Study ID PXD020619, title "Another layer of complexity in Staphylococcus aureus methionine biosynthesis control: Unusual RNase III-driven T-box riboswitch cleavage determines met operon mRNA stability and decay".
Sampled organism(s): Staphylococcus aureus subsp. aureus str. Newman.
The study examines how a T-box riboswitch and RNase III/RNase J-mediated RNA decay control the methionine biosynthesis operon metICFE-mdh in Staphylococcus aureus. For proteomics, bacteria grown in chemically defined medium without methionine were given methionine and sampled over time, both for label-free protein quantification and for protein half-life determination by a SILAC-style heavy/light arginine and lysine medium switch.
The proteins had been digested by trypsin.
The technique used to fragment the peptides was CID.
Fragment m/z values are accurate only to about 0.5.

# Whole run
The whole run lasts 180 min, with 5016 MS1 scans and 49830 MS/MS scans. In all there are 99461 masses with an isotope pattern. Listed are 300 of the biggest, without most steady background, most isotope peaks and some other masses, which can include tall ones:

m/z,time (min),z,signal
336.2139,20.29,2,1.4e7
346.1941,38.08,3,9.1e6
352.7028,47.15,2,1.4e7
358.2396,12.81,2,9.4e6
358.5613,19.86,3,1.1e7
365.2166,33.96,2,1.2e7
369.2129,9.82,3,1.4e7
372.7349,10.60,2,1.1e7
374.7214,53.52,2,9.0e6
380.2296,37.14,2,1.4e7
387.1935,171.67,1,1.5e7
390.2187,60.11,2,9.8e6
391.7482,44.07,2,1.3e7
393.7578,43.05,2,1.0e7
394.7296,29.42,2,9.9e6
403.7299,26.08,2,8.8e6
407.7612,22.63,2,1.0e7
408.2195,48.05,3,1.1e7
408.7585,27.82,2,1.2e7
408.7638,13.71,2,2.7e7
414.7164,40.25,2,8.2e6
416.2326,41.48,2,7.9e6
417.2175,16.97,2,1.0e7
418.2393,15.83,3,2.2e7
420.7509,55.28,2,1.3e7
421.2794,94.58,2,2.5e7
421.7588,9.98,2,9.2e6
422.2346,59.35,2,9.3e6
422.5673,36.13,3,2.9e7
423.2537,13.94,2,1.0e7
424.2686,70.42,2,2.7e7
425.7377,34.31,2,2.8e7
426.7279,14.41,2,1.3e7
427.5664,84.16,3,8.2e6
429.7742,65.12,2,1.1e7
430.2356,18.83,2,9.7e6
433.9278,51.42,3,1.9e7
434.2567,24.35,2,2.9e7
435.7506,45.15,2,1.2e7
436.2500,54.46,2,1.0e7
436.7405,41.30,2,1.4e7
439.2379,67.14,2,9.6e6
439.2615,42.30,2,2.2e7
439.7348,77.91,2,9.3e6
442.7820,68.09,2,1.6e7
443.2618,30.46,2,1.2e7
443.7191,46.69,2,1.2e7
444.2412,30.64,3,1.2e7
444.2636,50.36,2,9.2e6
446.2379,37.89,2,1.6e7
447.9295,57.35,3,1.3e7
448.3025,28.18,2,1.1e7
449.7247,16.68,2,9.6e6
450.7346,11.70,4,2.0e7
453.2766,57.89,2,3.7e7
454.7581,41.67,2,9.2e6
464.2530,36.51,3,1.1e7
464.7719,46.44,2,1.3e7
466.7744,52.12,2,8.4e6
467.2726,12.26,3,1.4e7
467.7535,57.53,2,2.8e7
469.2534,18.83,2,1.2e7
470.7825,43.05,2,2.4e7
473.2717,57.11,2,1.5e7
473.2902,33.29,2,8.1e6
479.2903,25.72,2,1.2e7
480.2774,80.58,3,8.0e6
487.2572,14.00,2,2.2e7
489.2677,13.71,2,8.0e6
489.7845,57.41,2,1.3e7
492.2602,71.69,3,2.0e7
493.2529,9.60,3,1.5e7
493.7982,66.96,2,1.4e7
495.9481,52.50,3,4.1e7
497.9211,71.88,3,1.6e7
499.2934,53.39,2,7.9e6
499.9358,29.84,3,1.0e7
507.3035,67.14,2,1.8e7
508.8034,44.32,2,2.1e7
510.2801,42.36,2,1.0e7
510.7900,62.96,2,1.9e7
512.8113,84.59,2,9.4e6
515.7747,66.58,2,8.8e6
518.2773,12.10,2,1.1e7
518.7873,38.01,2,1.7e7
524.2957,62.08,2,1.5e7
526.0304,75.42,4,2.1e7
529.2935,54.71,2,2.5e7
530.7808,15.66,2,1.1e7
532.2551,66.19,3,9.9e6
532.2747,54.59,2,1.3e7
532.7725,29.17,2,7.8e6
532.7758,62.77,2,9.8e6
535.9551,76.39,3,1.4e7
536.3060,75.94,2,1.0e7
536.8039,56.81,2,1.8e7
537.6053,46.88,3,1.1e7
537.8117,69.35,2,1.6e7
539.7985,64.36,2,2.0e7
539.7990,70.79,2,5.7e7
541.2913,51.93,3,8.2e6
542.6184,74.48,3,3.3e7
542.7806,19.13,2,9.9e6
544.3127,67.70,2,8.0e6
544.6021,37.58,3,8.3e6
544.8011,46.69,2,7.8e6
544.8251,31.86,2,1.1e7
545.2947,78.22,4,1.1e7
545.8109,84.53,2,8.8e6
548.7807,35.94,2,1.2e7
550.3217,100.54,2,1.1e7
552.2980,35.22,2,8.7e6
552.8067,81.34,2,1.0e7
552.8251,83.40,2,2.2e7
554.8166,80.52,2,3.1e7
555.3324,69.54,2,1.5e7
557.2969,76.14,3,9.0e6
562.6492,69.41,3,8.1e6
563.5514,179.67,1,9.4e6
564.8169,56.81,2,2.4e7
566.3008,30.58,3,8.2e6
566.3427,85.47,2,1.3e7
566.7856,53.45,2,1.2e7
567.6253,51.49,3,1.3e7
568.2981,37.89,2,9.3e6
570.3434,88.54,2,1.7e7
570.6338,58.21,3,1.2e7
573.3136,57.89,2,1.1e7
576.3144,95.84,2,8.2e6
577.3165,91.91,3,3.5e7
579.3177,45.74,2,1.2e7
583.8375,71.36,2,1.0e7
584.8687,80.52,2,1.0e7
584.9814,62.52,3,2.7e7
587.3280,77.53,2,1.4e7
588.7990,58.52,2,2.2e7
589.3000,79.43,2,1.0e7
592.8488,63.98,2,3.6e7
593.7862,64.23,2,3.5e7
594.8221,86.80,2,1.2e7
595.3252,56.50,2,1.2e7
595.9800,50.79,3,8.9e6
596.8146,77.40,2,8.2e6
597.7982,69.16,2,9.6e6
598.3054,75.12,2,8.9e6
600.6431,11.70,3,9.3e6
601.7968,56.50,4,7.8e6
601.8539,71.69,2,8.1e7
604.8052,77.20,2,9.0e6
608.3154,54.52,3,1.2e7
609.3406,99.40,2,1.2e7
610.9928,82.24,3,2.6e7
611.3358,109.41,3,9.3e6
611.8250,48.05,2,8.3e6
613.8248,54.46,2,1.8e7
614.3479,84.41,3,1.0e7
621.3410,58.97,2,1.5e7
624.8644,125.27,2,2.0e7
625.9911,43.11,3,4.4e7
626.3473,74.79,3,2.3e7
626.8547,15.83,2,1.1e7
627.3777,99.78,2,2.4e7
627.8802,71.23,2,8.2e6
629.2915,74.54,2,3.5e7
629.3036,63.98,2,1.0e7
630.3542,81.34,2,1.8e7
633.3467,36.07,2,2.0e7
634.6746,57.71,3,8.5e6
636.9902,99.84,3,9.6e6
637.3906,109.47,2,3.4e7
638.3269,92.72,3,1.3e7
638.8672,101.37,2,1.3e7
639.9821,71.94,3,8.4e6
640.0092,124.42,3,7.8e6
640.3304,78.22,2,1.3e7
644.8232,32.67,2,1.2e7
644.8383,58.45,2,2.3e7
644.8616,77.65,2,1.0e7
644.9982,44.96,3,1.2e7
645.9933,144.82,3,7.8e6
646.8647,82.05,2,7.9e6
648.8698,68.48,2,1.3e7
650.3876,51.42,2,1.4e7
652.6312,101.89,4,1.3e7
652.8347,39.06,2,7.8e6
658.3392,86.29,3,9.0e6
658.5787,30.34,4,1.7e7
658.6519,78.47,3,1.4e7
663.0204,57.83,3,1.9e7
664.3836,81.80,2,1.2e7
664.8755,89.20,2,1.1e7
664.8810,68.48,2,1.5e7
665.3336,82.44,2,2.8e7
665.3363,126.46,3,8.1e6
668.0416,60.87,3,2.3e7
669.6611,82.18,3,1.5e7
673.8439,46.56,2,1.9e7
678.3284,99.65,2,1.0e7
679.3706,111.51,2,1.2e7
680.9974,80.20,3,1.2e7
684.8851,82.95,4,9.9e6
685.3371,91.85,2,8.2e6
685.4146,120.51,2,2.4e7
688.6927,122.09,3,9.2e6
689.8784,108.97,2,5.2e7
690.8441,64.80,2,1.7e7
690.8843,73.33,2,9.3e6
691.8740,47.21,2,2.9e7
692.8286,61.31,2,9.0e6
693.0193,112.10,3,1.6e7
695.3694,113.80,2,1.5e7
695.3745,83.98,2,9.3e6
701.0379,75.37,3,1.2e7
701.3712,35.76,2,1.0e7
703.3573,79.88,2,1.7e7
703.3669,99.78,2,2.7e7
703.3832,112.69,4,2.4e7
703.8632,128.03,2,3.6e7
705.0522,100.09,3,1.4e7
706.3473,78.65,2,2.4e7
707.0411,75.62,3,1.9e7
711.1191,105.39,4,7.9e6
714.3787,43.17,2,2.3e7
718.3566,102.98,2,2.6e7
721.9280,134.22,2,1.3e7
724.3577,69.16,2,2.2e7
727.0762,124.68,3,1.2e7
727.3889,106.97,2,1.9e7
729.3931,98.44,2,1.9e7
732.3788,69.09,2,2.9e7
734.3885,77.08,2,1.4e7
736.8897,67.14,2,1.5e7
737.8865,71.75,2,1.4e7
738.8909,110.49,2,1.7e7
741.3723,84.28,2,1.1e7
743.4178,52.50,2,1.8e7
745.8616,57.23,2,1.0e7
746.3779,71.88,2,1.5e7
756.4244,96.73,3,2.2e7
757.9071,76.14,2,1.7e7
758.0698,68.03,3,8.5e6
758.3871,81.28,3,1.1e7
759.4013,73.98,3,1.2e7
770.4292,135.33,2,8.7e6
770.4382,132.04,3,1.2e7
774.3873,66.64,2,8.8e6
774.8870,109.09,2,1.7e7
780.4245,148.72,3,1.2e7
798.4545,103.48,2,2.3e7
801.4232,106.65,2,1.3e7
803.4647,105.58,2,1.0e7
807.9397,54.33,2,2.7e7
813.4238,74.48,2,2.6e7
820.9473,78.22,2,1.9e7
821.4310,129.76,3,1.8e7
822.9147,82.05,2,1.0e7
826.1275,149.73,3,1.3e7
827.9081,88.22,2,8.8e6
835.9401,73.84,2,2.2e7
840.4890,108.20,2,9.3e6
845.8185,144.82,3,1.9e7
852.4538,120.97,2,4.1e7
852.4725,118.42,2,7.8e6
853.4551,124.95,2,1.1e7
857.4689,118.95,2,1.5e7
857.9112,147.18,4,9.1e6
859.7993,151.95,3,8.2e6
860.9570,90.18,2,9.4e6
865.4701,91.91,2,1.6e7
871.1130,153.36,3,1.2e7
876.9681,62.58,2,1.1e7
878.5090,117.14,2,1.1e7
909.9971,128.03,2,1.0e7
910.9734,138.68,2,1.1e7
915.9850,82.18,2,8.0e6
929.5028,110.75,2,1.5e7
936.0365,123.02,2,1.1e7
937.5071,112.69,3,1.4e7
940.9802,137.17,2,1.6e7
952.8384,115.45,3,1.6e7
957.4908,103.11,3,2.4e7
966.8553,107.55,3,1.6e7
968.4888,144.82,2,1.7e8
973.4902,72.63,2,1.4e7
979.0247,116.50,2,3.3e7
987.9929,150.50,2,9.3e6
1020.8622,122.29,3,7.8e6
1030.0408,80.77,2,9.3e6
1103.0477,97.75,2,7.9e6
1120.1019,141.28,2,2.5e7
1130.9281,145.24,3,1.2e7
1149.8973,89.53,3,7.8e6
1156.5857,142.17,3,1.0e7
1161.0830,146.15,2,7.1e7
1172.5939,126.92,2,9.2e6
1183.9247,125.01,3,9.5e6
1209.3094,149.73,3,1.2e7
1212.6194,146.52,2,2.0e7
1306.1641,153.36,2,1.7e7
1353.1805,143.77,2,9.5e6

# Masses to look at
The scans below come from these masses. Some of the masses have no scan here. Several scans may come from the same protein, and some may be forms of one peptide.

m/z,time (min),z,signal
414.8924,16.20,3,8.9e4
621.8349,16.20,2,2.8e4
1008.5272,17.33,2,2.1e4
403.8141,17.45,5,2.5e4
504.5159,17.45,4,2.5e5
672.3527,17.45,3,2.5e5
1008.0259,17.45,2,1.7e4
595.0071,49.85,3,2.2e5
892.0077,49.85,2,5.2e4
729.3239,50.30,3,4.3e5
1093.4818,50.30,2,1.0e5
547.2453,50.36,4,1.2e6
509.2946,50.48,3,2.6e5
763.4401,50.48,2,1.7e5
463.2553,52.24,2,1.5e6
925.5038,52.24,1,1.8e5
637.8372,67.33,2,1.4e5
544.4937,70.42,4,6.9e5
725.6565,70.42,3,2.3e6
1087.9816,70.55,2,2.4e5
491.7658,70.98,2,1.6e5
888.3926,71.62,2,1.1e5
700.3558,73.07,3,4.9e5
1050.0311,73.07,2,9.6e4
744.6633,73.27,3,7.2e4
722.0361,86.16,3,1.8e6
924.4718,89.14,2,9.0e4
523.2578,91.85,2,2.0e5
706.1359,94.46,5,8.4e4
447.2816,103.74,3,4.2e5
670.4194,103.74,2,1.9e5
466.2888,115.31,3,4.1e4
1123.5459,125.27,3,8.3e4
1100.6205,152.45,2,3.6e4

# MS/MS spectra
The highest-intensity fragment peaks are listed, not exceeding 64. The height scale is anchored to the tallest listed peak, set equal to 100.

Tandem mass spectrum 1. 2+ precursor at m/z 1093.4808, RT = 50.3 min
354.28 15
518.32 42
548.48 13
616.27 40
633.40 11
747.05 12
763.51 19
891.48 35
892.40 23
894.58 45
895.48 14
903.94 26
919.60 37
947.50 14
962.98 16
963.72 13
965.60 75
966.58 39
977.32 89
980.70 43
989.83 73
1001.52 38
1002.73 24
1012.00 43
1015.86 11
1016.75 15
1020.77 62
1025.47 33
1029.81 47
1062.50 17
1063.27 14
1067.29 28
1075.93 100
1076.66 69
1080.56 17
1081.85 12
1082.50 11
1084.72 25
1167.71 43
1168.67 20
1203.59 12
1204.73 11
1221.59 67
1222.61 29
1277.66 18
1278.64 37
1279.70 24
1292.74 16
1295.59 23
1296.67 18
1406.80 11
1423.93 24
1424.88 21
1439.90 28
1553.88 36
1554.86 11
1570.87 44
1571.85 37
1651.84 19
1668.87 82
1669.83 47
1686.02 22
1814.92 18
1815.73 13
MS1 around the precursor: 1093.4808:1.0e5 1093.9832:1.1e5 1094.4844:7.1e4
Sequence: HAYEDFKQSDAFNDHFSK
Reliability: near certain
Next best: none
Identified fragments:
ion	m/z
b3-H2O	354.28
y4	518.32
b5	616.27
y5	633.40
b6	763.51
b7	891.48
b7 iso1	892.40
y7	894.58
y7 iso1	895.48
y8-H2O	947.50
y8	965.60
y8 iso1	966.58
b16++	977.32
y16++	989.83
b8-H2O	1001.52
b17++	1020.77
y9-H2O	1062.50
y9	1080.56
precursor-H2O++	1084.72
y10	1167.71
y10 iso1	1168.67
b10-H2O	1203.59
b10-H2O iso1	1204.73
b10	1221.59
b10 iso1	1222.61
y11-H2O	1277.66
b11	1292.74
y11	1295.59
y11 iso1	1296.67
y12-NH3	1406.80
y12	1423.93
y12 iso1	1424.88
b12	1439.90
b13	1553.88
b13 iso1	1554.86
y13	1570.87
y13 iso1	1571.85
b14-NH3	1651.84
b14	1668.87
b14 iso1	1669.83
y14	1686.02
y15	1814.92
y15 iso1	1815.73

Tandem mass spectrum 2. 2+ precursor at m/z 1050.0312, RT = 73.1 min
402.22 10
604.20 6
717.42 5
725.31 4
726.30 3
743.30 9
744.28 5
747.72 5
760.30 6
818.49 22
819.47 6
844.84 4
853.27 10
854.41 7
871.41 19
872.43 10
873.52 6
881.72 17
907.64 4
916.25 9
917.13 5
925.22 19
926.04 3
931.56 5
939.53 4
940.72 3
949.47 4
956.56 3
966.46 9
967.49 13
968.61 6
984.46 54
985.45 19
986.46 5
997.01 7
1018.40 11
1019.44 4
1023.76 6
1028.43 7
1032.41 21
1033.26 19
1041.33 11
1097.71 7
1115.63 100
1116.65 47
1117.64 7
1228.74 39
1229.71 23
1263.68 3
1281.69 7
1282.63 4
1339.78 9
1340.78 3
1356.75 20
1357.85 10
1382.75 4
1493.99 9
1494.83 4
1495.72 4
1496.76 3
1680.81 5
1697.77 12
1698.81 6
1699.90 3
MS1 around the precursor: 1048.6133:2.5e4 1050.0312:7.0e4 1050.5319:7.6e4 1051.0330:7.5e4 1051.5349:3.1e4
Sequence: YSSGPNHQLPSITLSDNLR
Reliability: near certain
Next best: none
Identified fragments:
ion	m/z
y3	402.22
y5	604.20
y6	717.42
b7-H2O	725.31
b7	743.30
b7 iso1	744.28
y7	818.49
y7 iso1	819.47
b8-H2O or y15++	853.27
b8	871.41
b8 iso1	872.43
y16++	881.72
y17++	925.22
y8	931.56
a9	956.56
b9-H2O	966.46
b9-NH3	967.49
b9	984.46
b9 iso1	985.45
y9	1018.40
y9 iso1	1019.44
precursor-H2O++	1041.33
y10-H2O	1097.71
y10	1115.63
y10 iso1	1116.65
y11	1228.74
y11 iso1	1229.71
b12-H2O	1263.68
b12	1281.69
b12 iso1	1282.63
y12-NH3	1339.78
y12-NH3 iso1	1340.78
y12	1356.75
y12 iso1	1357.85
b13	1382.75
y13	1493.99
y13 iso1	1494.83
b14	1495.72
b14 iso1	1496.76
b16-NH3	1680.81
b16	1697.77
b16 iso1	1698.81

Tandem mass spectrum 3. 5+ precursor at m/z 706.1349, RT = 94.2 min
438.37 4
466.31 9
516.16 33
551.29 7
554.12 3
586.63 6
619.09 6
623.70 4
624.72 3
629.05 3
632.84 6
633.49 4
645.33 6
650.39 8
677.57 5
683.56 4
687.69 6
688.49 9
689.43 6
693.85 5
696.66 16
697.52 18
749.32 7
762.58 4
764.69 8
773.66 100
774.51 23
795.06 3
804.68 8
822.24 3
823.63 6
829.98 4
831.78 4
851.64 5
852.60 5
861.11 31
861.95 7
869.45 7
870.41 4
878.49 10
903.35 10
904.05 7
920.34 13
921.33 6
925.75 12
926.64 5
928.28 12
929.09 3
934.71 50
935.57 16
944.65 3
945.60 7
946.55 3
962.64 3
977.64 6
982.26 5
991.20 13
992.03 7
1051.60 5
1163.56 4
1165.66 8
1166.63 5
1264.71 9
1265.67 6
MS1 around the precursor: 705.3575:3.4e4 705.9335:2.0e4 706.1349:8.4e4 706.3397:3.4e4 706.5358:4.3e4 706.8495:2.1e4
Sequence: EIGEFSEHHFYC[+57.0215]AIFIPSTEDHAYQLEKK as its M+1 isotope
Reliability: very likely
Next best: none
Identified fragments:
ion	m/z
y13++	773.66
y14++	829.98
b14++	861.11
y15++	903.35
b15-H2O++	925.75
b15++	934.71
b16++	991.20

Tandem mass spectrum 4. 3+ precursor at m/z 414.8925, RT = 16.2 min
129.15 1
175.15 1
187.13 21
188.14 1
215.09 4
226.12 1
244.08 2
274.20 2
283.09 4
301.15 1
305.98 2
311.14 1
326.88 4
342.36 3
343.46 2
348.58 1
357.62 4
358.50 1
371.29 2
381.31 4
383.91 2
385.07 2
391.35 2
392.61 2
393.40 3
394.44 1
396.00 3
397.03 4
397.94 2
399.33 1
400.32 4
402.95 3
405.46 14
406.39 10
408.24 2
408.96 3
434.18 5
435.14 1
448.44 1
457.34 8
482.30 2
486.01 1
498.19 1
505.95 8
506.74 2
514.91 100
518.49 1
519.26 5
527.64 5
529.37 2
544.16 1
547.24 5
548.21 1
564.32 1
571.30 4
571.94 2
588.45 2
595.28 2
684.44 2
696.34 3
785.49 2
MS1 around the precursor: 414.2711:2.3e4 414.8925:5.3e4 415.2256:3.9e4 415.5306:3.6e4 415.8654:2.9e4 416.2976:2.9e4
Sequence: TIDKTHIQMR
Reliability: near certain
Next best: none
Identified fragments:
ion	m/z
a2	187.13
b2	215.09
y4++	274.20
y6++	393.40
b7++	405.46
precursor-H2O+++	408.96
y3	434.18
y3 iso1	435.14
y7++	457.34
y8++	514.91
y4	547.24
y4 iso1	548.21
y9++	571.30
b6	696.34
y6	785.49

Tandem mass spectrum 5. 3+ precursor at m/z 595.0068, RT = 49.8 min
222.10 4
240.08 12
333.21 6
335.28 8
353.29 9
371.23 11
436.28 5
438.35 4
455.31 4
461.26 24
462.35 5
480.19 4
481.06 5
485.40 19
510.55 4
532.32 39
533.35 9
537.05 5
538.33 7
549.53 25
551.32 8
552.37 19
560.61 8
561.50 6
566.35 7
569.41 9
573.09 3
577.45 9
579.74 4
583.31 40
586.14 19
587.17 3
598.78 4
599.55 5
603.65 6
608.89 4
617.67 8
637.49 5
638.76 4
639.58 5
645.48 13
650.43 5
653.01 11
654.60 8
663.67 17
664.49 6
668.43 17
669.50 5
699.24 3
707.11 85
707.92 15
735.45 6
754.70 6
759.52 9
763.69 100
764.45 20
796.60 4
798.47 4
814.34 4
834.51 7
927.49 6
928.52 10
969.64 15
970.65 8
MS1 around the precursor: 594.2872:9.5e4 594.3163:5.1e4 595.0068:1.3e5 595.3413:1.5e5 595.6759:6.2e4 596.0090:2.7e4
Sequence: EKLSEVKPLNIAQASR
Reliability: near certain
Next best: none
Identified fragments:
ion	m/z
y3	333.21
b3-H2O	353.29
b3	371.23
y4	461.26
y4 iso1	462.35
y9++	485.40
y5	532.32
y5 iso1	533.35
y10++	549.53
y15+++	552.37
y6	645.48
b12-H2O++	653.01
y12-H2O++	654.60
y12++	663.67
b6-H2O	668.43
b6-H2O iso1	669.50
y13++	707.11
y7	759.52
y14++	763.69
y9	969.64
y9 iso1	970.65

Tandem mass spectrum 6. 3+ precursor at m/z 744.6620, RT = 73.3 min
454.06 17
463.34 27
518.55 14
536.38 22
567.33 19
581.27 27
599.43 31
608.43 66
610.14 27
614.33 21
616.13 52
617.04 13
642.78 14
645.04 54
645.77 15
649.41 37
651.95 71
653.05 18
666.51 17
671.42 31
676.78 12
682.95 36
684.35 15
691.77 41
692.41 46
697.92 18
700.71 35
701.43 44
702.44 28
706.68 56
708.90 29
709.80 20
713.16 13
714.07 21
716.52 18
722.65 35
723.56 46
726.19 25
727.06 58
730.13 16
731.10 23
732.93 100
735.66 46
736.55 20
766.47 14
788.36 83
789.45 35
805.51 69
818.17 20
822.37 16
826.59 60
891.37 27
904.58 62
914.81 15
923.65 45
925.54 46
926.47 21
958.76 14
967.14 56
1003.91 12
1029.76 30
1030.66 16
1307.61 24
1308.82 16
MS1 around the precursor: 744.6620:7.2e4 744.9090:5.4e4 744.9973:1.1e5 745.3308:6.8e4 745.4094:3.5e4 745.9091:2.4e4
Sequence: DALSH[+57.0215]YFGSSGQHSSYFER
Reliability: likely
Next best: [+57.0215]-DALSHYFGSSGQHSSYFER [long shot]
Positional isomers that this scan does not fully resolve.
Identified fragments, taking the likeliest candidate:
ion	m/z
y7++	463.34
b9++	518.55
b5	581.27
y10++	599.43
y4	614.33
y15+++	616.13
y11++	642.78
y12++	671.42
y17+++	682.95
y5-NH3	684.35
y5	701.43
y18+++	706.68
b13-H2O++	714.07
b14++	766.47
y6	788.36
y6 iso1	789.45
y14++	826.59
b7 or b16++	891.37
y15++	923.65
y7	925.54
y7 iso1	926.47
y16++	967.14
b18++	1029.76
b12	1307.61

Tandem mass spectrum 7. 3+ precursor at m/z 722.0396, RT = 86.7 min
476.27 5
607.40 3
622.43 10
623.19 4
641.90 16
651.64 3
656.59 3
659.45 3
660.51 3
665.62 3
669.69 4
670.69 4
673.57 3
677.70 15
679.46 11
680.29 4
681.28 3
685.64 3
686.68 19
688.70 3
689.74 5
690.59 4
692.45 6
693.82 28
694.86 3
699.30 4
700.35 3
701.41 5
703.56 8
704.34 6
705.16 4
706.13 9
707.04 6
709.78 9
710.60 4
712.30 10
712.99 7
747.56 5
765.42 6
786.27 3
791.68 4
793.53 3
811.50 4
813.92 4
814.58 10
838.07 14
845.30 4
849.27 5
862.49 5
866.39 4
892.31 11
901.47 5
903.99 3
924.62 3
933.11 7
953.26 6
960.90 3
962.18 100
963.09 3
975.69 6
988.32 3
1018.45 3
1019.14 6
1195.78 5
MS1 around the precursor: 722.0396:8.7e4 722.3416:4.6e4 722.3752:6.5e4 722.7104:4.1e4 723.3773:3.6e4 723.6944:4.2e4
Sequence: KIPEDLDYSKIDSLATEAR
Reliability: near certain
Next best: none
Identified fragments:
ion	m/z
y4	476.27
y17+++	641.90
y12++	677.70
b6-NH3 or y18+++	679.46
b12++	709.78
b7	811.50
y8	862.49
y17++	962.18

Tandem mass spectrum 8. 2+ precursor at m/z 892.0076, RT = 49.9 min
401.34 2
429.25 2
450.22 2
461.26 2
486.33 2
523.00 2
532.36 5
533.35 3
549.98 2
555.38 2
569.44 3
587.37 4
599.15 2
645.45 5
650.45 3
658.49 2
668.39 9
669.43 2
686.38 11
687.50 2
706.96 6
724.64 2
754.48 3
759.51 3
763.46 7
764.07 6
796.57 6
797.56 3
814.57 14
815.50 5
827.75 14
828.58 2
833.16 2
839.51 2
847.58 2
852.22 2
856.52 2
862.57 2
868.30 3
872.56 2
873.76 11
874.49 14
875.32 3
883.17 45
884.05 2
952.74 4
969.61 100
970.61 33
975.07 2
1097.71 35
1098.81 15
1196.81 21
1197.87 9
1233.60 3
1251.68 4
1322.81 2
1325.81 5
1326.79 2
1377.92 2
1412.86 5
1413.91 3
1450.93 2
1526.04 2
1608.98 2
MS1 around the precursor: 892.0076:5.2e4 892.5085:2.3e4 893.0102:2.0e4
The same neutral mass as scan 5, at another charge and at about the same time. Shared peaks include that scan's y4, y5, y6, y7, y9, y13++ and y14++.
Sequence: EKLSEVKPLNIAQASR
Reliability: near certain
Next best: none
Identified fragments:
ion	m/z
y4	461.26
y5	532.36
b5-H2O	569.44
b5	587.37
y6	645.45
b6-H2O	668.39
b6	686.38
b6 iso1	687.50
y13++	706.96
y14-H2O++	754.48
y7	759.51
y14++	763.46
b7-H2O	796.57
b7	814.57
b7 iso1	815.50
y15++	827.75
precursor-H2O++	883.17
y9	969.61
y9 iso1	970.61
y10	1097.71
y10 iso1	1098.81
y11	1196.81
y11 iso1	1197.87
b11	1251.68
b12	1322.81
y12	1325.81
y12 iso1	1326.79
y13	1412.86
y13 iso1	1413.91
b13	1450.93
y14	1526.04
b15	1608.98

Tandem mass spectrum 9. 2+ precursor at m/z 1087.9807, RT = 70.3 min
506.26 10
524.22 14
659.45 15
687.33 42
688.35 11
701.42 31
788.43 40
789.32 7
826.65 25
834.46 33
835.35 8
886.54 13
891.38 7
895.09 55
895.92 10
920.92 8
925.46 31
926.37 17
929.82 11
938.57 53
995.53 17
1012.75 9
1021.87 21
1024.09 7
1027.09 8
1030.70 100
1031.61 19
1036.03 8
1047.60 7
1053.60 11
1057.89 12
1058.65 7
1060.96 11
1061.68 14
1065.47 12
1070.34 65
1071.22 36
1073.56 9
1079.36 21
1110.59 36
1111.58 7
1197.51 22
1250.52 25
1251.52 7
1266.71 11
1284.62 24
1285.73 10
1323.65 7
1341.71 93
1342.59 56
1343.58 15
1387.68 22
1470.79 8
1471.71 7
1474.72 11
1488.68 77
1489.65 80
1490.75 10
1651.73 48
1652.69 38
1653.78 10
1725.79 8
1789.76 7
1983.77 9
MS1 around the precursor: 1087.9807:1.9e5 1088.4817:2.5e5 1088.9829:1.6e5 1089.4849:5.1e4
Sequence: DALSHYFGSSGQHSSYFER
Reliability: near certain
Next best: none
Identified fragments:
ion	m/z
b5-H2O	506.26
b5	524.22
a6	659.45
b6	687.33
b6 iso1	688.35
y5	701.42
y6	788.43
y6 iso1	789.32
y14++	826.65
b7	834.46
b7 iso1	835.35
b8	891.38
y15++	895.09
y7	925.46
y7 iso1	926.37
y16++	938.57
y18++	1030.70
b10-H2O	1047.60
y8	1053.60
b10	1065.47
precursor-H2O++	1079.36
y9	1110.59
y9 iso1	1111.58
y10	1197.51
b12	1250.52
b12 iso1	1251.52
y11	1284.62
y11 iso1	1285.73
y12-H2O	1323.65
y12	1341.71
y12 iso1	1342.59
b13	1387.68
y13-H2O	1470.79
b14	1474.72
y13	1488.68
y13 iso1	1489.65
y14	1651.73
y14 iso1	1652.69
b18-NH3	1983.77

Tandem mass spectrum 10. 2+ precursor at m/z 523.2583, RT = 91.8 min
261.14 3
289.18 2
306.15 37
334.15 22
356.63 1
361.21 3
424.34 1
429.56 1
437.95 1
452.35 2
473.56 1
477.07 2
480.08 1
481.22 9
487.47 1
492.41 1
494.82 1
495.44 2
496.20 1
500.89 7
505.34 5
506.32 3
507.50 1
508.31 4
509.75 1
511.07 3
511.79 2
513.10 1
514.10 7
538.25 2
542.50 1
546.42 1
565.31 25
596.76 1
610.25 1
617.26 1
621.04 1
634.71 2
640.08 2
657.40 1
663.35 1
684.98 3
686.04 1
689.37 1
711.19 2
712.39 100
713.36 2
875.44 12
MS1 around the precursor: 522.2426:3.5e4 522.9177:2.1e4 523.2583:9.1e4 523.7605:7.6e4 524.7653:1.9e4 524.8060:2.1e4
Sequence: [+57.0215]-IYFGFADR
Reliability: very likely
Next best: none
Identified fragments:
ion	m/z
a2	306.15
b2	334.15
y3	361.21
b3	481.22
y4	508.31
y5	565.31
y6	712.39
y6 iso1	713.36
y7	875.44

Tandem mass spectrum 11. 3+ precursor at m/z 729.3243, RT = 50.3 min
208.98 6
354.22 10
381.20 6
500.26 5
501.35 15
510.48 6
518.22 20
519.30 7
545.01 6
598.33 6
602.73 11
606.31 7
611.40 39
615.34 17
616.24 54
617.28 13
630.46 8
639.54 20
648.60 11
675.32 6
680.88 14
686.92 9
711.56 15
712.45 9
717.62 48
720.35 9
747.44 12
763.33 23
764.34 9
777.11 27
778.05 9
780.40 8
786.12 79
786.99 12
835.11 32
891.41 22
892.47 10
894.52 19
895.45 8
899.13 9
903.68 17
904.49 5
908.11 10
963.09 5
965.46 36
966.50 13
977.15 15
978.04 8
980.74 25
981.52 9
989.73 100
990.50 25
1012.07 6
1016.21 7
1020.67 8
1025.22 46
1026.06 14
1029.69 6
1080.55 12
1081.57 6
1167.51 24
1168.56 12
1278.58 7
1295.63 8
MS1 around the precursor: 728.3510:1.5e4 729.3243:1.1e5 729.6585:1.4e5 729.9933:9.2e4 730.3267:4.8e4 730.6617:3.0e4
Same neutral mass as scan 1, in a different charge state and at about the same time. Shared peaks include that scan's b16++, b17++, y4, y8, y9, y10, y11 and y16++.
Sequence: HAYEDFKQSDAFNDHFSK
Reliability: near certain
Next best: none
Identified fragments:
ion	m/z
b2	208.98
b3-H2O	354.22
y3	381.20
y4-H2O	500.26
b8++	510.48
y4	518.22
y4 iso1	519.30
b5-H2O	598.33
b10++	611.40
y5-H2O	615.34
b5	616.24
b5 iso1	617.28
y11++	648.60
b17+++	680.88
b12++	720.35
y6	747.44
b6	763.33
b6 iso1	764.34
y13-H2O++ or b13++	777.11
y13++	786.12
b14++	835.11
b7	891.41
b7 iso1	892.47
y7 or b15-H2O++	894.52
y15-H2O++	899.13
b15++	903.68
y15++	908.11
y8	965.46
y8 iso1	966.50
b16++	977.15
y16++	989.73
b17++	1020.67
y17++	1025.22
y9	1080.55
y9 iso1	1081.57
y10	1167.51
y10 iso1	1168.56
y11-NH3	1278.58
y11	1295.63

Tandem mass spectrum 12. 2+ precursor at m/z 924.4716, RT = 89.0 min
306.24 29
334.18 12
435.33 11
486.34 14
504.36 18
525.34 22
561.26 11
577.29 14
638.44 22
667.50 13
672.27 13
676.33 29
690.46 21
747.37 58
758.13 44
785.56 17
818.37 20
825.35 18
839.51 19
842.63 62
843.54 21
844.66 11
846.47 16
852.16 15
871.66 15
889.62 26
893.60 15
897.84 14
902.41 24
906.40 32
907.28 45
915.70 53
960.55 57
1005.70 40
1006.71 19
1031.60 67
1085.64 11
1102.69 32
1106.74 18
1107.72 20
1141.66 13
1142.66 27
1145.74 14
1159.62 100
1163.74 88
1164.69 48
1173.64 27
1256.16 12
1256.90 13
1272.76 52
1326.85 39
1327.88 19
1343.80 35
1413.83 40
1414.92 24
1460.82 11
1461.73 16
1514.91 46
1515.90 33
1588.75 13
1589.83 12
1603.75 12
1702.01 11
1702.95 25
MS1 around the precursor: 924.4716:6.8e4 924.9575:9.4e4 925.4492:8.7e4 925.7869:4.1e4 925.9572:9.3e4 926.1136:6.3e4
Sequence: [+57.0215]-LYTSYGTYGFLHQIK
Reliability: likely
Next best: none
Identified fragments:
ion	m/z
a2	306.24
b2	334.18
b3	435.33
b4-H2O	504.36
y4	525.34
y5	638.44
b5-H2O	667.50
y13++	758.13
y6	785.56
y14++	839.51
y7	842.63
precursor-H2O++	915.70
y8	1005.70
y8 iso1	1006.71
y9	1106.74
y10-H2O	1145.74
y10	1163.74
y10 iso1	1164.69
y11	1326.85
y11 iso1	1327.88
y12	1413.83
y12 iso1	1414.92
b12	1460.82
y13	1514.91
y13 iso1	1515.90
b13	1588.75
b13 iso1	1589.83
b14	1702.01

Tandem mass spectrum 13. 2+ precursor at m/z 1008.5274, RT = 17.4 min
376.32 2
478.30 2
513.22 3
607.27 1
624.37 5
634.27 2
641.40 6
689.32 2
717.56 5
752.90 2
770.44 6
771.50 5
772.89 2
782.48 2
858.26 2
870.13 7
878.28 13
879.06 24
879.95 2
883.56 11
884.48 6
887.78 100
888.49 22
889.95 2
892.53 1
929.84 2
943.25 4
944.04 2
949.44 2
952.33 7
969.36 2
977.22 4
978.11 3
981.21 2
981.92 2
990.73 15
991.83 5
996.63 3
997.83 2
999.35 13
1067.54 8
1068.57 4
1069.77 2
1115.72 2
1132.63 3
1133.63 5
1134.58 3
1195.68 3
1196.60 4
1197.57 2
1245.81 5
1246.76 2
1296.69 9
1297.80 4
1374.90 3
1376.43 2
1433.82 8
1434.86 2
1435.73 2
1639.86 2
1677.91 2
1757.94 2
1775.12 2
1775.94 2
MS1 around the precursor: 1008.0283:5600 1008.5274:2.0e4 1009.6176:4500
Sequence: IKPNEHTQAIIEQHGGSR as its M+1 isotope
Reliability: likely
Next best: IKPN[+0.9840]EHTQAIIEQHGGSR [long shot]; IKPNEHTQ[+0.9840]AIIEQHGGSR [long shot]
The extra dalton could be deamidation or an isotope peak.
Identified fragments, taking the likeliest candidate:
ion	m/z
y4	376.32
y5	513.22
y6-NH3	624.37
y6	641.40
y13++	717.56
y7	770.44
y8	883.56
y8 iso1	884.48
y16++	887.78
y9	996.63
precursor-H2O++	999.35
y10	1067.54
y10 iso1	1068.57
b10	1132.63
y11	1195.68
b11	1245.81
b11 iso1	1246.76
y12	1296.69
y12 iso1	1297.80
b12	1374.90
y13	1433.82
y13 iso1	1434.86

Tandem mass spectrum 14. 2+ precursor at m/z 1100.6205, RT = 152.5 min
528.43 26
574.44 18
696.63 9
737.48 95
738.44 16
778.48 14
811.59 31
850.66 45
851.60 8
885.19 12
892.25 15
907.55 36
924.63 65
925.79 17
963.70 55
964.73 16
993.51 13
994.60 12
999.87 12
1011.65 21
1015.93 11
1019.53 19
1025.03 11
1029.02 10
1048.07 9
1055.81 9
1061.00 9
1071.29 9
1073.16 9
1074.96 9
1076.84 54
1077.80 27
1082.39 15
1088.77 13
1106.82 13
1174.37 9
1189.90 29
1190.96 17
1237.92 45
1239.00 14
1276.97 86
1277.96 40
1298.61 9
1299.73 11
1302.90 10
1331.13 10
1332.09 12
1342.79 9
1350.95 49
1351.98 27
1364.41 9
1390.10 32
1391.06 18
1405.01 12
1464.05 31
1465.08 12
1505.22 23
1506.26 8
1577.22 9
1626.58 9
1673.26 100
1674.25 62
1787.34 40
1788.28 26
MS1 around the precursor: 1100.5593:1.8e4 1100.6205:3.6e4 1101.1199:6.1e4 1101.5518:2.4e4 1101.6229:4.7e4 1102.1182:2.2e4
Sequence: [+57.0215]-ISGVNPADISILLIYLEQGK
Reliability: very likely
Next best: none
Identified fragments:
ion	m/z
b5	528.43
y5	574.44
b7	696.63
y6	737.48
y6 iso1	738.44
b8	811.59
y7	850.66
y7 iso1	851.60
b9-NH3	907.55
b9	924.63
b9 iso1	925.79
y8	963.70
y8 iso1	964.73
b10	1011.65
y19++	1015.93
y9	1076.84
y9 iso1	1077.80
b11-H2O	1106.82
y10	1189.90
y10 iso1	1190.96
b12	1237.92
b12 iso1	1239.00
y11	1276.97
y11 iso1	1277.96
b13	1350.95
b13 iso1	1351.98
y12	1390.10
y12 iso1	1391.06
b14	1464.05
b14 iso1	1465.08
y15	1673.26
y15 iso1	1674.25
y16	1787.34
y16 iso1	1788.28

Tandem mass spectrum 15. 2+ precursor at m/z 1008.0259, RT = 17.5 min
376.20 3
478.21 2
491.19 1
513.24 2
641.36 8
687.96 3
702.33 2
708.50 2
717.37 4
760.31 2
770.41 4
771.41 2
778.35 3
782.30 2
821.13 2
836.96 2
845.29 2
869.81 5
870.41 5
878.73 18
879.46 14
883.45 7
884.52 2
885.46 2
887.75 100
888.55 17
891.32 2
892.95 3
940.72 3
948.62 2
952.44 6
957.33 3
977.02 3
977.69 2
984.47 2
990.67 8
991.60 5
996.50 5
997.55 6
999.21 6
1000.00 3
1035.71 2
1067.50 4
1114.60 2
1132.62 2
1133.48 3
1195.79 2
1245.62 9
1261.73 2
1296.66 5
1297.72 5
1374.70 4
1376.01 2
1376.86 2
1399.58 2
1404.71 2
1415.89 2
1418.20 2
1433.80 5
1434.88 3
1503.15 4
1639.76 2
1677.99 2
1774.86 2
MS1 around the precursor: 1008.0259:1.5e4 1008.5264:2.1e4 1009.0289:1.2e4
Sequence: IKPNEHTQAIIEQHGGSR
Reliability: near certain
Next best: none
Identified fragments:
ion	m/z
y4	376.20
y5	513.24
y6	641.36
b12++	687.96
b6-NH3	702.33
y13++	717.37
y7	770.41
y7 iso1	771.41
y16-H2O++	878.73
y8	883.45
y8 iso1	884.52
y16++	887.75
b8	948.62
y9	996.50
precursor-H2O++	999.21
y10	1067.50
b10-H2O	1114.60
b10	1132.62
b11	1245.62
y12	1296.66
y12 iso1	1297.72
b12	1374.70
y13	1433.80
y13 iso1	1434.88

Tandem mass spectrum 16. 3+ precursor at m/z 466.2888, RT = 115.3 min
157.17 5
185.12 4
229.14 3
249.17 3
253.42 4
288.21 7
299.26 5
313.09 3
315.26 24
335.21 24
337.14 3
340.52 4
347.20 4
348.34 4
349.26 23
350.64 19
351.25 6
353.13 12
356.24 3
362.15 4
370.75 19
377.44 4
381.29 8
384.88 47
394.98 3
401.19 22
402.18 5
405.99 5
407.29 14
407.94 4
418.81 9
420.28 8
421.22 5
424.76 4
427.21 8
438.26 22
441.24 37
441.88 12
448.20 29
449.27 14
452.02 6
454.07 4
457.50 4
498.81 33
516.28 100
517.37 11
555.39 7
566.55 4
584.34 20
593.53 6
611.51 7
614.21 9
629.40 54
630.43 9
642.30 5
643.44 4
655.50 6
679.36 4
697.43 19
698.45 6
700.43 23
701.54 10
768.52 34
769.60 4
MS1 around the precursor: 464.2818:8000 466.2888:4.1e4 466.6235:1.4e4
Sequence: LK[+57.0215]DGILAIDLLR
Reliability: toss-up
Next best: [+57.0215]-LKDGILAIDLLR [long shot]
Positional isomers that this scan does not fully resolve.
Identified fragments, taking the likeliest candidate:
ion	m/z
y2	288.21
b2	299.26
y5++	315.26
b6++	349.26
y6++	350.64
b7++	384.88
y3	401.19
y3 iso1	402.18
y7++	407.29
b8++	441.24
b9++	498.81
y4	516.28
y4 iso1	517.37
b10++	555.39
b5	584.34
y5	629.40
y5 iso1	630.43
b6	697.43
b6 iso1	698.45
y6	700.43
y6 iso1	701.54
b7	768.52
b7 iso1	769.60

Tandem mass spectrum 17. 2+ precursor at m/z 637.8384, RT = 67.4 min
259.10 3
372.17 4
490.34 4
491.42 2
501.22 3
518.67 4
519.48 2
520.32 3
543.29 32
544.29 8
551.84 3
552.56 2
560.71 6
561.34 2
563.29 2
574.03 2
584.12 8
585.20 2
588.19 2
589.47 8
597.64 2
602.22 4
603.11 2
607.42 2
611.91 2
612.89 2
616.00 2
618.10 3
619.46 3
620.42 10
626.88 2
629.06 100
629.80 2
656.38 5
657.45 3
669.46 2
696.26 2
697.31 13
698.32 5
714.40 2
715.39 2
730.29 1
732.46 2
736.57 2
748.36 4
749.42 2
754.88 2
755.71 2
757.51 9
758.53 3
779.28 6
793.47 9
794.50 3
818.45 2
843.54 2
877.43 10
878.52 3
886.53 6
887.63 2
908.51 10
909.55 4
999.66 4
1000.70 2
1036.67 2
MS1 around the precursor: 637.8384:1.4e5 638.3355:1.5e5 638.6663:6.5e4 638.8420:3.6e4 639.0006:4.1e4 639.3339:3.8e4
Sequence: QM[+15.9949]LETIPGLEK
Reliability: near certain
Next best: none
Identified fragments:
ion	m/z
a4	490.34
b4-NH3	501.22
y5	543.29
y5 iso1	544.29
y10++	574.03
b5-NH3	602.22
b5-NH3 iso1	603.11
b5	619.46
precursor-H2O++	629.06
y6	656.38
y6 iso1	657.45
b6-NH3	715.39
y7	757.51
y7 iso1	758.53

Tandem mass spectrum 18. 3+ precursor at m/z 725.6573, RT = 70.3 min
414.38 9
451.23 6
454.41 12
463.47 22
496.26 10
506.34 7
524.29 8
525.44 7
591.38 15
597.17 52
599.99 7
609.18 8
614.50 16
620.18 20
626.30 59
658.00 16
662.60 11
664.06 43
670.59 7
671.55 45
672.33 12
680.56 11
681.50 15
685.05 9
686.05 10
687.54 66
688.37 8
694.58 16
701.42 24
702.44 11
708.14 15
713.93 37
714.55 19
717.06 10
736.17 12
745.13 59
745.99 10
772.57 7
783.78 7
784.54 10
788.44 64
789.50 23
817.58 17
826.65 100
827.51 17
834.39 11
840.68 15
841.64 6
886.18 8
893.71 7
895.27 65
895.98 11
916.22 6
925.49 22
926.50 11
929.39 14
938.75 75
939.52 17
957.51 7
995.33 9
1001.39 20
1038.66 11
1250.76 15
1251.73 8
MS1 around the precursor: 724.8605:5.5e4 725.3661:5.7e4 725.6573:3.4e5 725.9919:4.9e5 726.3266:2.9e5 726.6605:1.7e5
Same neutral mass as scan 9, in a different charge state and at about the same time. Recurring here: that scan's b7, b12, y5, y6, y7, y14++, y15++ and y16++.
Sequence: DALSHYFGSSGQHSSYFER
Reliability: near certain
Next best: none
Identified fragments:
ion	m/z
y3	451.23
y7++ or b13+++	463.47
b5-H2O	506.34
b5	524.29
y15+++	597.17
y4	614.50
y17+++	664.06
y12++	671.55
b6 or y18+++	687.54
b13++	694.58
y5	701.42
y5 iso1	702.44
y13++	745.13
b15-H2O++	772.57
y6	788.44
y6 iso1	789.50
y14++	826.65
b7	834.39
y15-H2O++	886.18
y15++	895.27
y7	925.49
y7 iso1	926.50
y16++	938.75
y17++	995.33
b18++	1001.39
b12	1250.76
b12 iso1	1251.73

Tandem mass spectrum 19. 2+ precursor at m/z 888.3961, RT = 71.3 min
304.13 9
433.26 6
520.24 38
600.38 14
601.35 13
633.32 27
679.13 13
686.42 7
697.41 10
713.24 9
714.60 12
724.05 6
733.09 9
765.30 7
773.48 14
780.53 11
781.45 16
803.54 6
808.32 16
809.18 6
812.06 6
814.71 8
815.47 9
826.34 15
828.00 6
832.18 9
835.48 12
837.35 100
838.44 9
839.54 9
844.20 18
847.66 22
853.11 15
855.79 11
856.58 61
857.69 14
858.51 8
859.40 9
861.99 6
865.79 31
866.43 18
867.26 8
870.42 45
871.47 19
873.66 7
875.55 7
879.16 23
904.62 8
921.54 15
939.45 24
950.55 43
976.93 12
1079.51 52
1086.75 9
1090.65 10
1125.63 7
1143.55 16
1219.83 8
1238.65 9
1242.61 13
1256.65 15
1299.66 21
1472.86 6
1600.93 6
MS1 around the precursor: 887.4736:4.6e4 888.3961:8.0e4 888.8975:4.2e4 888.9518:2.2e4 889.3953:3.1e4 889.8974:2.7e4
Sequence: LTDM[+15.9949]GYELGM[+15.9949]ISEER
Reliability: near certain
Next best: none
Identified fragments:
ion	m/z
y2	304.13
y3	433.26
y4	520.24
y5	633.32
b6	697.41
y12++	724.05
y6	780.53
y13++	781.45
b7-H2O	808.32
b7-H2O iso1	809.18
b7	826.34
y14++	832.18
y7	837.35
y7 iso1	838.44
b8	939.45
y8	950.55
y9	1079.51
b10-H2O	1125.63
b10	1143.55
b11-H2O	1238.65
y10	1242.61
b11	1256.65
y11	1299.66

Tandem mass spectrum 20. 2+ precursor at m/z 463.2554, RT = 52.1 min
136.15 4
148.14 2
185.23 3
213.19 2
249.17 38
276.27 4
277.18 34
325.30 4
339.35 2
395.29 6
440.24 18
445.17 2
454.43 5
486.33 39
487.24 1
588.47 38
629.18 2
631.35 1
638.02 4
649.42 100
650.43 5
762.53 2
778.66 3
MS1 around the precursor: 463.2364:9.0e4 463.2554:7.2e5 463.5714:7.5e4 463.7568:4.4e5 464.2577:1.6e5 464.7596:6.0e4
Sequence: YLYPIKE
Reliability: near certain
Next best: none
Identified fragments:
ion	m/z
y1	148.14
a2	249.17
y2	276.27
b2	277.18
y5++	325.30
b3	440.24
precursor-H2O++	454.43
y4	486.33
y4 iso1	487.24
y5-H2O	631.35
y5	649.42
b5	650.43
y6	762.53
b6	778.66

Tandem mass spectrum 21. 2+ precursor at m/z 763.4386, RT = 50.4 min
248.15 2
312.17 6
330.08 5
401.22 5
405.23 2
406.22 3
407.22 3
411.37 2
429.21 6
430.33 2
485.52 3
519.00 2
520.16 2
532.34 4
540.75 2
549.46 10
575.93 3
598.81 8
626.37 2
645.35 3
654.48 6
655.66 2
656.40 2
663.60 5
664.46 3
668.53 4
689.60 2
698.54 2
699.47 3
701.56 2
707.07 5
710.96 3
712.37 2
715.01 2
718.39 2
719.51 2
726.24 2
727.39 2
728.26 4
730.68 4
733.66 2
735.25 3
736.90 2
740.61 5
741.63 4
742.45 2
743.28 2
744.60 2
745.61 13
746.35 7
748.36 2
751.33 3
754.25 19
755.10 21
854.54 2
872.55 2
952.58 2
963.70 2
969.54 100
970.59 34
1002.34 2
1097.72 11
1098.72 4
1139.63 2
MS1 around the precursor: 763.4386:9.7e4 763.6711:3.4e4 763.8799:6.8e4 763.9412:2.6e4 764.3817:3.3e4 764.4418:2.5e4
Relative to scan 5, the neutral mass is about 257.14 Da lighter. The peaks in common include that scan's y5, y6, y9, y10++, y12++ and y13++.
Sequence: LSEVKPLNIAQASR
Reliability: near certain
Next best: none
Identified fragments:
ion	m/z
b3-H2O	312.17
b3	330.08
a4	401.22
b4-H2O	411.37
b4	429.21
b4 iso1	430.33
y5	532.34
y10++	549.46
y6	645.35
b6	654.48
b6 iso1	655.66
y12++	663.60
y13++	707.07
precursor-H2O++	754.25
y8	872.55
y9-NH3	952.58
y9	969.54
y9 iso1	970.59
y10	1097.72
y10 iso1	1098.72

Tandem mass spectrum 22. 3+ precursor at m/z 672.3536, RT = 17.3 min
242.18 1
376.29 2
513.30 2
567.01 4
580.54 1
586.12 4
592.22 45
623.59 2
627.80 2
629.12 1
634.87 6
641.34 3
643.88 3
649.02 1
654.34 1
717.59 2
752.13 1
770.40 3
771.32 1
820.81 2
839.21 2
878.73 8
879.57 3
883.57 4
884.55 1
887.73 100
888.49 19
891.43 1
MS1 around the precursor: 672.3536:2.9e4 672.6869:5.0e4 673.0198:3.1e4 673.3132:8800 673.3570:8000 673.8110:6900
Same neutral mass as scan 15, in a different charge state and at about the same time. The peaks in common include scan 15's y4, y5, y6, y7, y8 and y16++.
Sequence: IKPNEHTQAIIEQHGGSR
Reliability: near certain
Next best: none
Identified fragments:
ion	m/z
b2	242.18
y4	376.29
y5	513.30
b10++	567.01
y16+++	592.22
b11++	623.59
y17+++	634.87
y6	641.34
y7	770.40
y7 iso1	771.32
y8	883.57
y8 iso1	884.55
y16++	887.73

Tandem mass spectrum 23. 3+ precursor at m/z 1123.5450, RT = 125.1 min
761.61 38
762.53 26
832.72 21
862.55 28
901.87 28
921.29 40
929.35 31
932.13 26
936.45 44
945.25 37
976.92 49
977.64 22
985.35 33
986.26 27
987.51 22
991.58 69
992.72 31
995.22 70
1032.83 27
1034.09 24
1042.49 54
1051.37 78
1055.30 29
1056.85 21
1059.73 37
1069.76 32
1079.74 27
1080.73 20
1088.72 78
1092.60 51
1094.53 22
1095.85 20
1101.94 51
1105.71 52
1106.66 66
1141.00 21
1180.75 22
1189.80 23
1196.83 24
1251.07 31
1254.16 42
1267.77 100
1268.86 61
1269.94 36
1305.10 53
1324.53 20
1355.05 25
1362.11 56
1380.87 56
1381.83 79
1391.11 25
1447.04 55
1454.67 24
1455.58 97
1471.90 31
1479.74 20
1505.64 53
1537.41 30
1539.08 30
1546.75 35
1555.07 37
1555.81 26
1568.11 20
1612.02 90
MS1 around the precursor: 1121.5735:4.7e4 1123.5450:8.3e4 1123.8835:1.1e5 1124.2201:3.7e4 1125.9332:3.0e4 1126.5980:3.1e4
Sequence: IN[+0.9840]NPTHQLFQFSASDTSVIFEETDGETVLK
Reliability: long shot
Next best: INN[+0.9840]PTHQLFQFSASDTSVIFEETDGETVLK [long shot]; INNPTHQ[+0.9840]LFQFSASDTSVIFEETDGETVLK [long shot]; INNPTHQLFQ[+0.9840]FSASDTSVIFEETDGETVLK [long shot]
Positional isomers that this scan does not fully resolve.
Identified fragments, taking the likeliest candidate:
ion	m/z
y7	761.61
y8	862.55
y9	991.58
y9 iso1	992.72
b18++	995.22
b21-H2O++	1180.75
b21++	1189.80
b22++	1254.16
y11	1267.77
y11 iso1	1268.86
b23++	1305.10
b24++	1362.11
y12	1380.87
b25++	1391.11
b26++	1455.58
y13	1479.74
b29++	1612.02

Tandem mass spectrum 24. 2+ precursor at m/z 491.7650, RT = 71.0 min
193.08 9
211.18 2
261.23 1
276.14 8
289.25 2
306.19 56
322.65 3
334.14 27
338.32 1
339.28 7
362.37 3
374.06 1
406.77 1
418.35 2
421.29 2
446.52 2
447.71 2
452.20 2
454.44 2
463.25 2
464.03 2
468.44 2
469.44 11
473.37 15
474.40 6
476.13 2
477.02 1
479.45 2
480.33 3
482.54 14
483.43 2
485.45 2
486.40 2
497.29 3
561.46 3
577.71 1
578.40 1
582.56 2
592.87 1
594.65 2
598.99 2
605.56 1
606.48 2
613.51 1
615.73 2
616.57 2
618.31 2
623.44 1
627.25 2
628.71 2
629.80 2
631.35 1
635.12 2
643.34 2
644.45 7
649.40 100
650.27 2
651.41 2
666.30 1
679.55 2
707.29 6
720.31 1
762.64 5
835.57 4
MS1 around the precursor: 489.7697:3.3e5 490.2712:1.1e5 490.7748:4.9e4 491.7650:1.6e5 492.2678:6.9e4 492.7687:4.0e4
Relative to scan 20, this peptide measures about 57.02 Da heavier. The peaks in common include scan 20's y2, y5 and y6. Shifted by that mass: that scan's b2 to 334.14, b3 to 497.29, b5 to 707.29, b6 to 835.57.
Sequence: [+57.0215]-YLYPIKE
Reliability: very likely
Next best: none
Identified fragments:
ion	m/z
a1	193.08
y2	276.14
a2	306.19
b2	334.14
y4-H2O	468.44
a3 or y4-NH3	469.44
precursor-H2O++	482.54
b3	497.29
y5	649.40
y5 iso1	650.27
b5	707.29
y6	762.64
b6	835.57

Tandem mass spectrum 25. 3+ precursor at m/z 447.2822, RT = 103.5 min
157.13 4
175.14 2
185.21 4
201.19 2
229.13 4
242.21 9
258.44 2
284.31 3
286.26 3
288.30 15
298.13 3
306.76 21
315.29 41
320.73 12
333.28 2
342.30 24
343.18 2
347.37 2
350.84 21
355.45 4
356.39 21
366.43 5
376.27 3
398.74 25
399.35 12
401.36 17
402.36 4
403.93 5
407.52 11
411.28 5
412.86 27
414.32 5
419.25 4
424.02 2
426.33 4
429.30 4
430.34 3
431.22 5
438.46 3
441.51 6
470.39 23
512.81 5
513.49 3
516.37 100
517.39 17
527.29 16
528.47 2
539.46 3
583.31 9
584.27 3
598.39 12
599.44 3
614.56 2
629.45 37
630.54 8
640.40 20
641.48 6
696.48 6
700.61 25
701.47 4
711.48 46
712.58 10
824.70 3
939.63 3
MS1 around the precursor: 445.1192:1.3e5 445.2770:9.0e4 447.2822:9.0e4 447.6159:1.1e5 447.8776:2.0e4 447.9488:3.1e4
Sequence: LKDGILAIDLLR
Reliability: near certain
Next best: none
Identified fragments:
ion	m/z
y1-H2O	157.13
y1	175.14
b2	242.21
y2	288.30
y5++	315.29
b6++	320.73
y6++	350.84
b7++	356.39
y3	401.36
y3 iso1	402.36
y7++	407.52
b8++	412.86
b4	414.32
b9++	470.39
y4	516.37
y4 iso1	517.39
b5	527.29
b5 iso1	528.47
b11++	583.31
y5	629.45
y5 iso1	630.54
b6	640.40
b6 iso1	641.48
y6	700.61
y6 iso1	701.47
b7	711.48
b7 iso1	712.58
b8	824.70
b9	939.63

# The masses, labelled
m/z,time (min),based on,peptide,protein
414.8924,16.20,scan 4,TIDKTHIQMR,mnmG
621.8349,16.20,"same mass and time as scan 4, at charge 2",TIDKTHIQMR,mnmG
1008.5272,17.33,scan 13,IKPNEHTQAIIEQHGGSR as its M+1 isotope (uncertain),mnmG
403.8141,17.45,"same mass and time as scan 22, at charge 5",IKPNEHTQAIIEQHGGSR,mnmG
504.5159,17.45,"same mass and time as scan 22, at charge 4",IKPNEHTQAIIEQHGGSR,mnmG
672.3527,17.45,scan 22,IKPNEHTQAIIEQHGGSR,mnmG
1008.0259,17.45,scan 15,IKPNEHTQAIIEQHGGSR,mnmG
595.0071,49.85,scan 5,EKLSEVKPLNIAQASR,mnmG
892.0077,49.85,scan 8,EKLSEVKPLNIAQASR,mnmG
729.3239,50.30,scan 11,HAYEDFKQSDAFNDHFSK,traP
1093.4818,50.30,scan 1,HAYEDFKQSDAFNDHFSK,traP
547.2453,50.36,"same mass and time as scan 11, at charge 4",HAYEDFKQSDAFNDHFSK,traP
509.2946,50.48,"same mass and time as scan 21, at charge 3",LSEVKPLNIAQASR,mnmG
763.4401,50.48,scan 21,LSEVKPLNIAQASR,mnmG
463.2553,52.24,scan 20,YLYPIKE,traP
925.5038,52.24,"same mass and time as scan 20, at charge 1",YLYPIKE,traP
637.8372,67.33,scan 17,QM[+15.9949]LETIPGLEK,mnmG
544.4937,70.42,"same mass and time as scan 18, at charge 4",DALSHYFGSSGQHSSYFER,traP
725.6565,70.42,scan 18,DALSHYFGSSGQHSSYFER,traP
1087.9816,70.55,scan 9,DALSHYFGSSGQHSSYFER,traP
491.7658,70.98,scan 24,[+57.0215]-YLYPIKE,traP
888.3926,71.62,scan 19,LTDM[+15.9949]GYELGM[+15.9949]ISEER,mnmG
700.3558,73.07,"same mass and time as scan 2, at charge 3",YSSGPNHQLPSITLSDNLR,mnmG
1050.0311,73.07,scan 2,YSSGPNHQLPSITLSDNLR,mnmG
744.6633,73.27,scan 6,DALSH[+57.0215]YFGSSGQHSSYFER (site uncertain),traP
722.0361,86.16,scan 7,KIPEDLDYSKIDSLATEAR,mnmG
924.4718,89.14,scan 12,[+57.0215]-LYTSYGTYGFLHQIK (uncertain),"traP, if the peptide is right"
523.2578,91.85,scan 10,[+57.0215]-IYFGFADR,traP
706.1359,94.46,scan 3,EIGEFSEHHFYC[+57.0215]AIFIPSTEDHAYQLEKK as its M+1 isotope,traP
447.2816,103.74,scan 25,LKDGILAIDLLR,mnmG
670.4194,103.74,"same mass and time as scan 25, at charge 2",LKDGILAIDLLR,mnmG
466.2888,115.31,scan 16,LK[+57.0215]DGILAIDLLR (only a guess),"mnmG, if the peptide is right"
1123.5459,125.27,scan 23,IN[+0.9840]NPTHQLFQFSASDTSVIFEETDGETVLK (site uncertain),traP
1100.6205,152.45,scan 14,[+57.0215]-ISGVNPADISILLIYLEQGK,mnmG

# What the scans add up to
- Scans 1, 3, 6, 9, 10, 11, 18, 20, 23 and 24: 6 peptides of Signal transduction protein TRAP (traP, Q7A2Q4). These scans cover residues 19-48, 58-86 and 116-167 of its 167 residues. Scan 12 may belong here too.
- Scans 2, 4, 5, 7, 8, 13, 14, 15, 17, 19, 21, 22 and 25: 10 peptides of tRNA uridine 5-carboxymethylaminomethyl modification enzyme MnmG (mnmG, A6QKK1). These scans cover residues 71-80, 168-186, 320-330, 445-459, 482-511 and 565-619 of its 625 residues. Scan 16 may belong here too.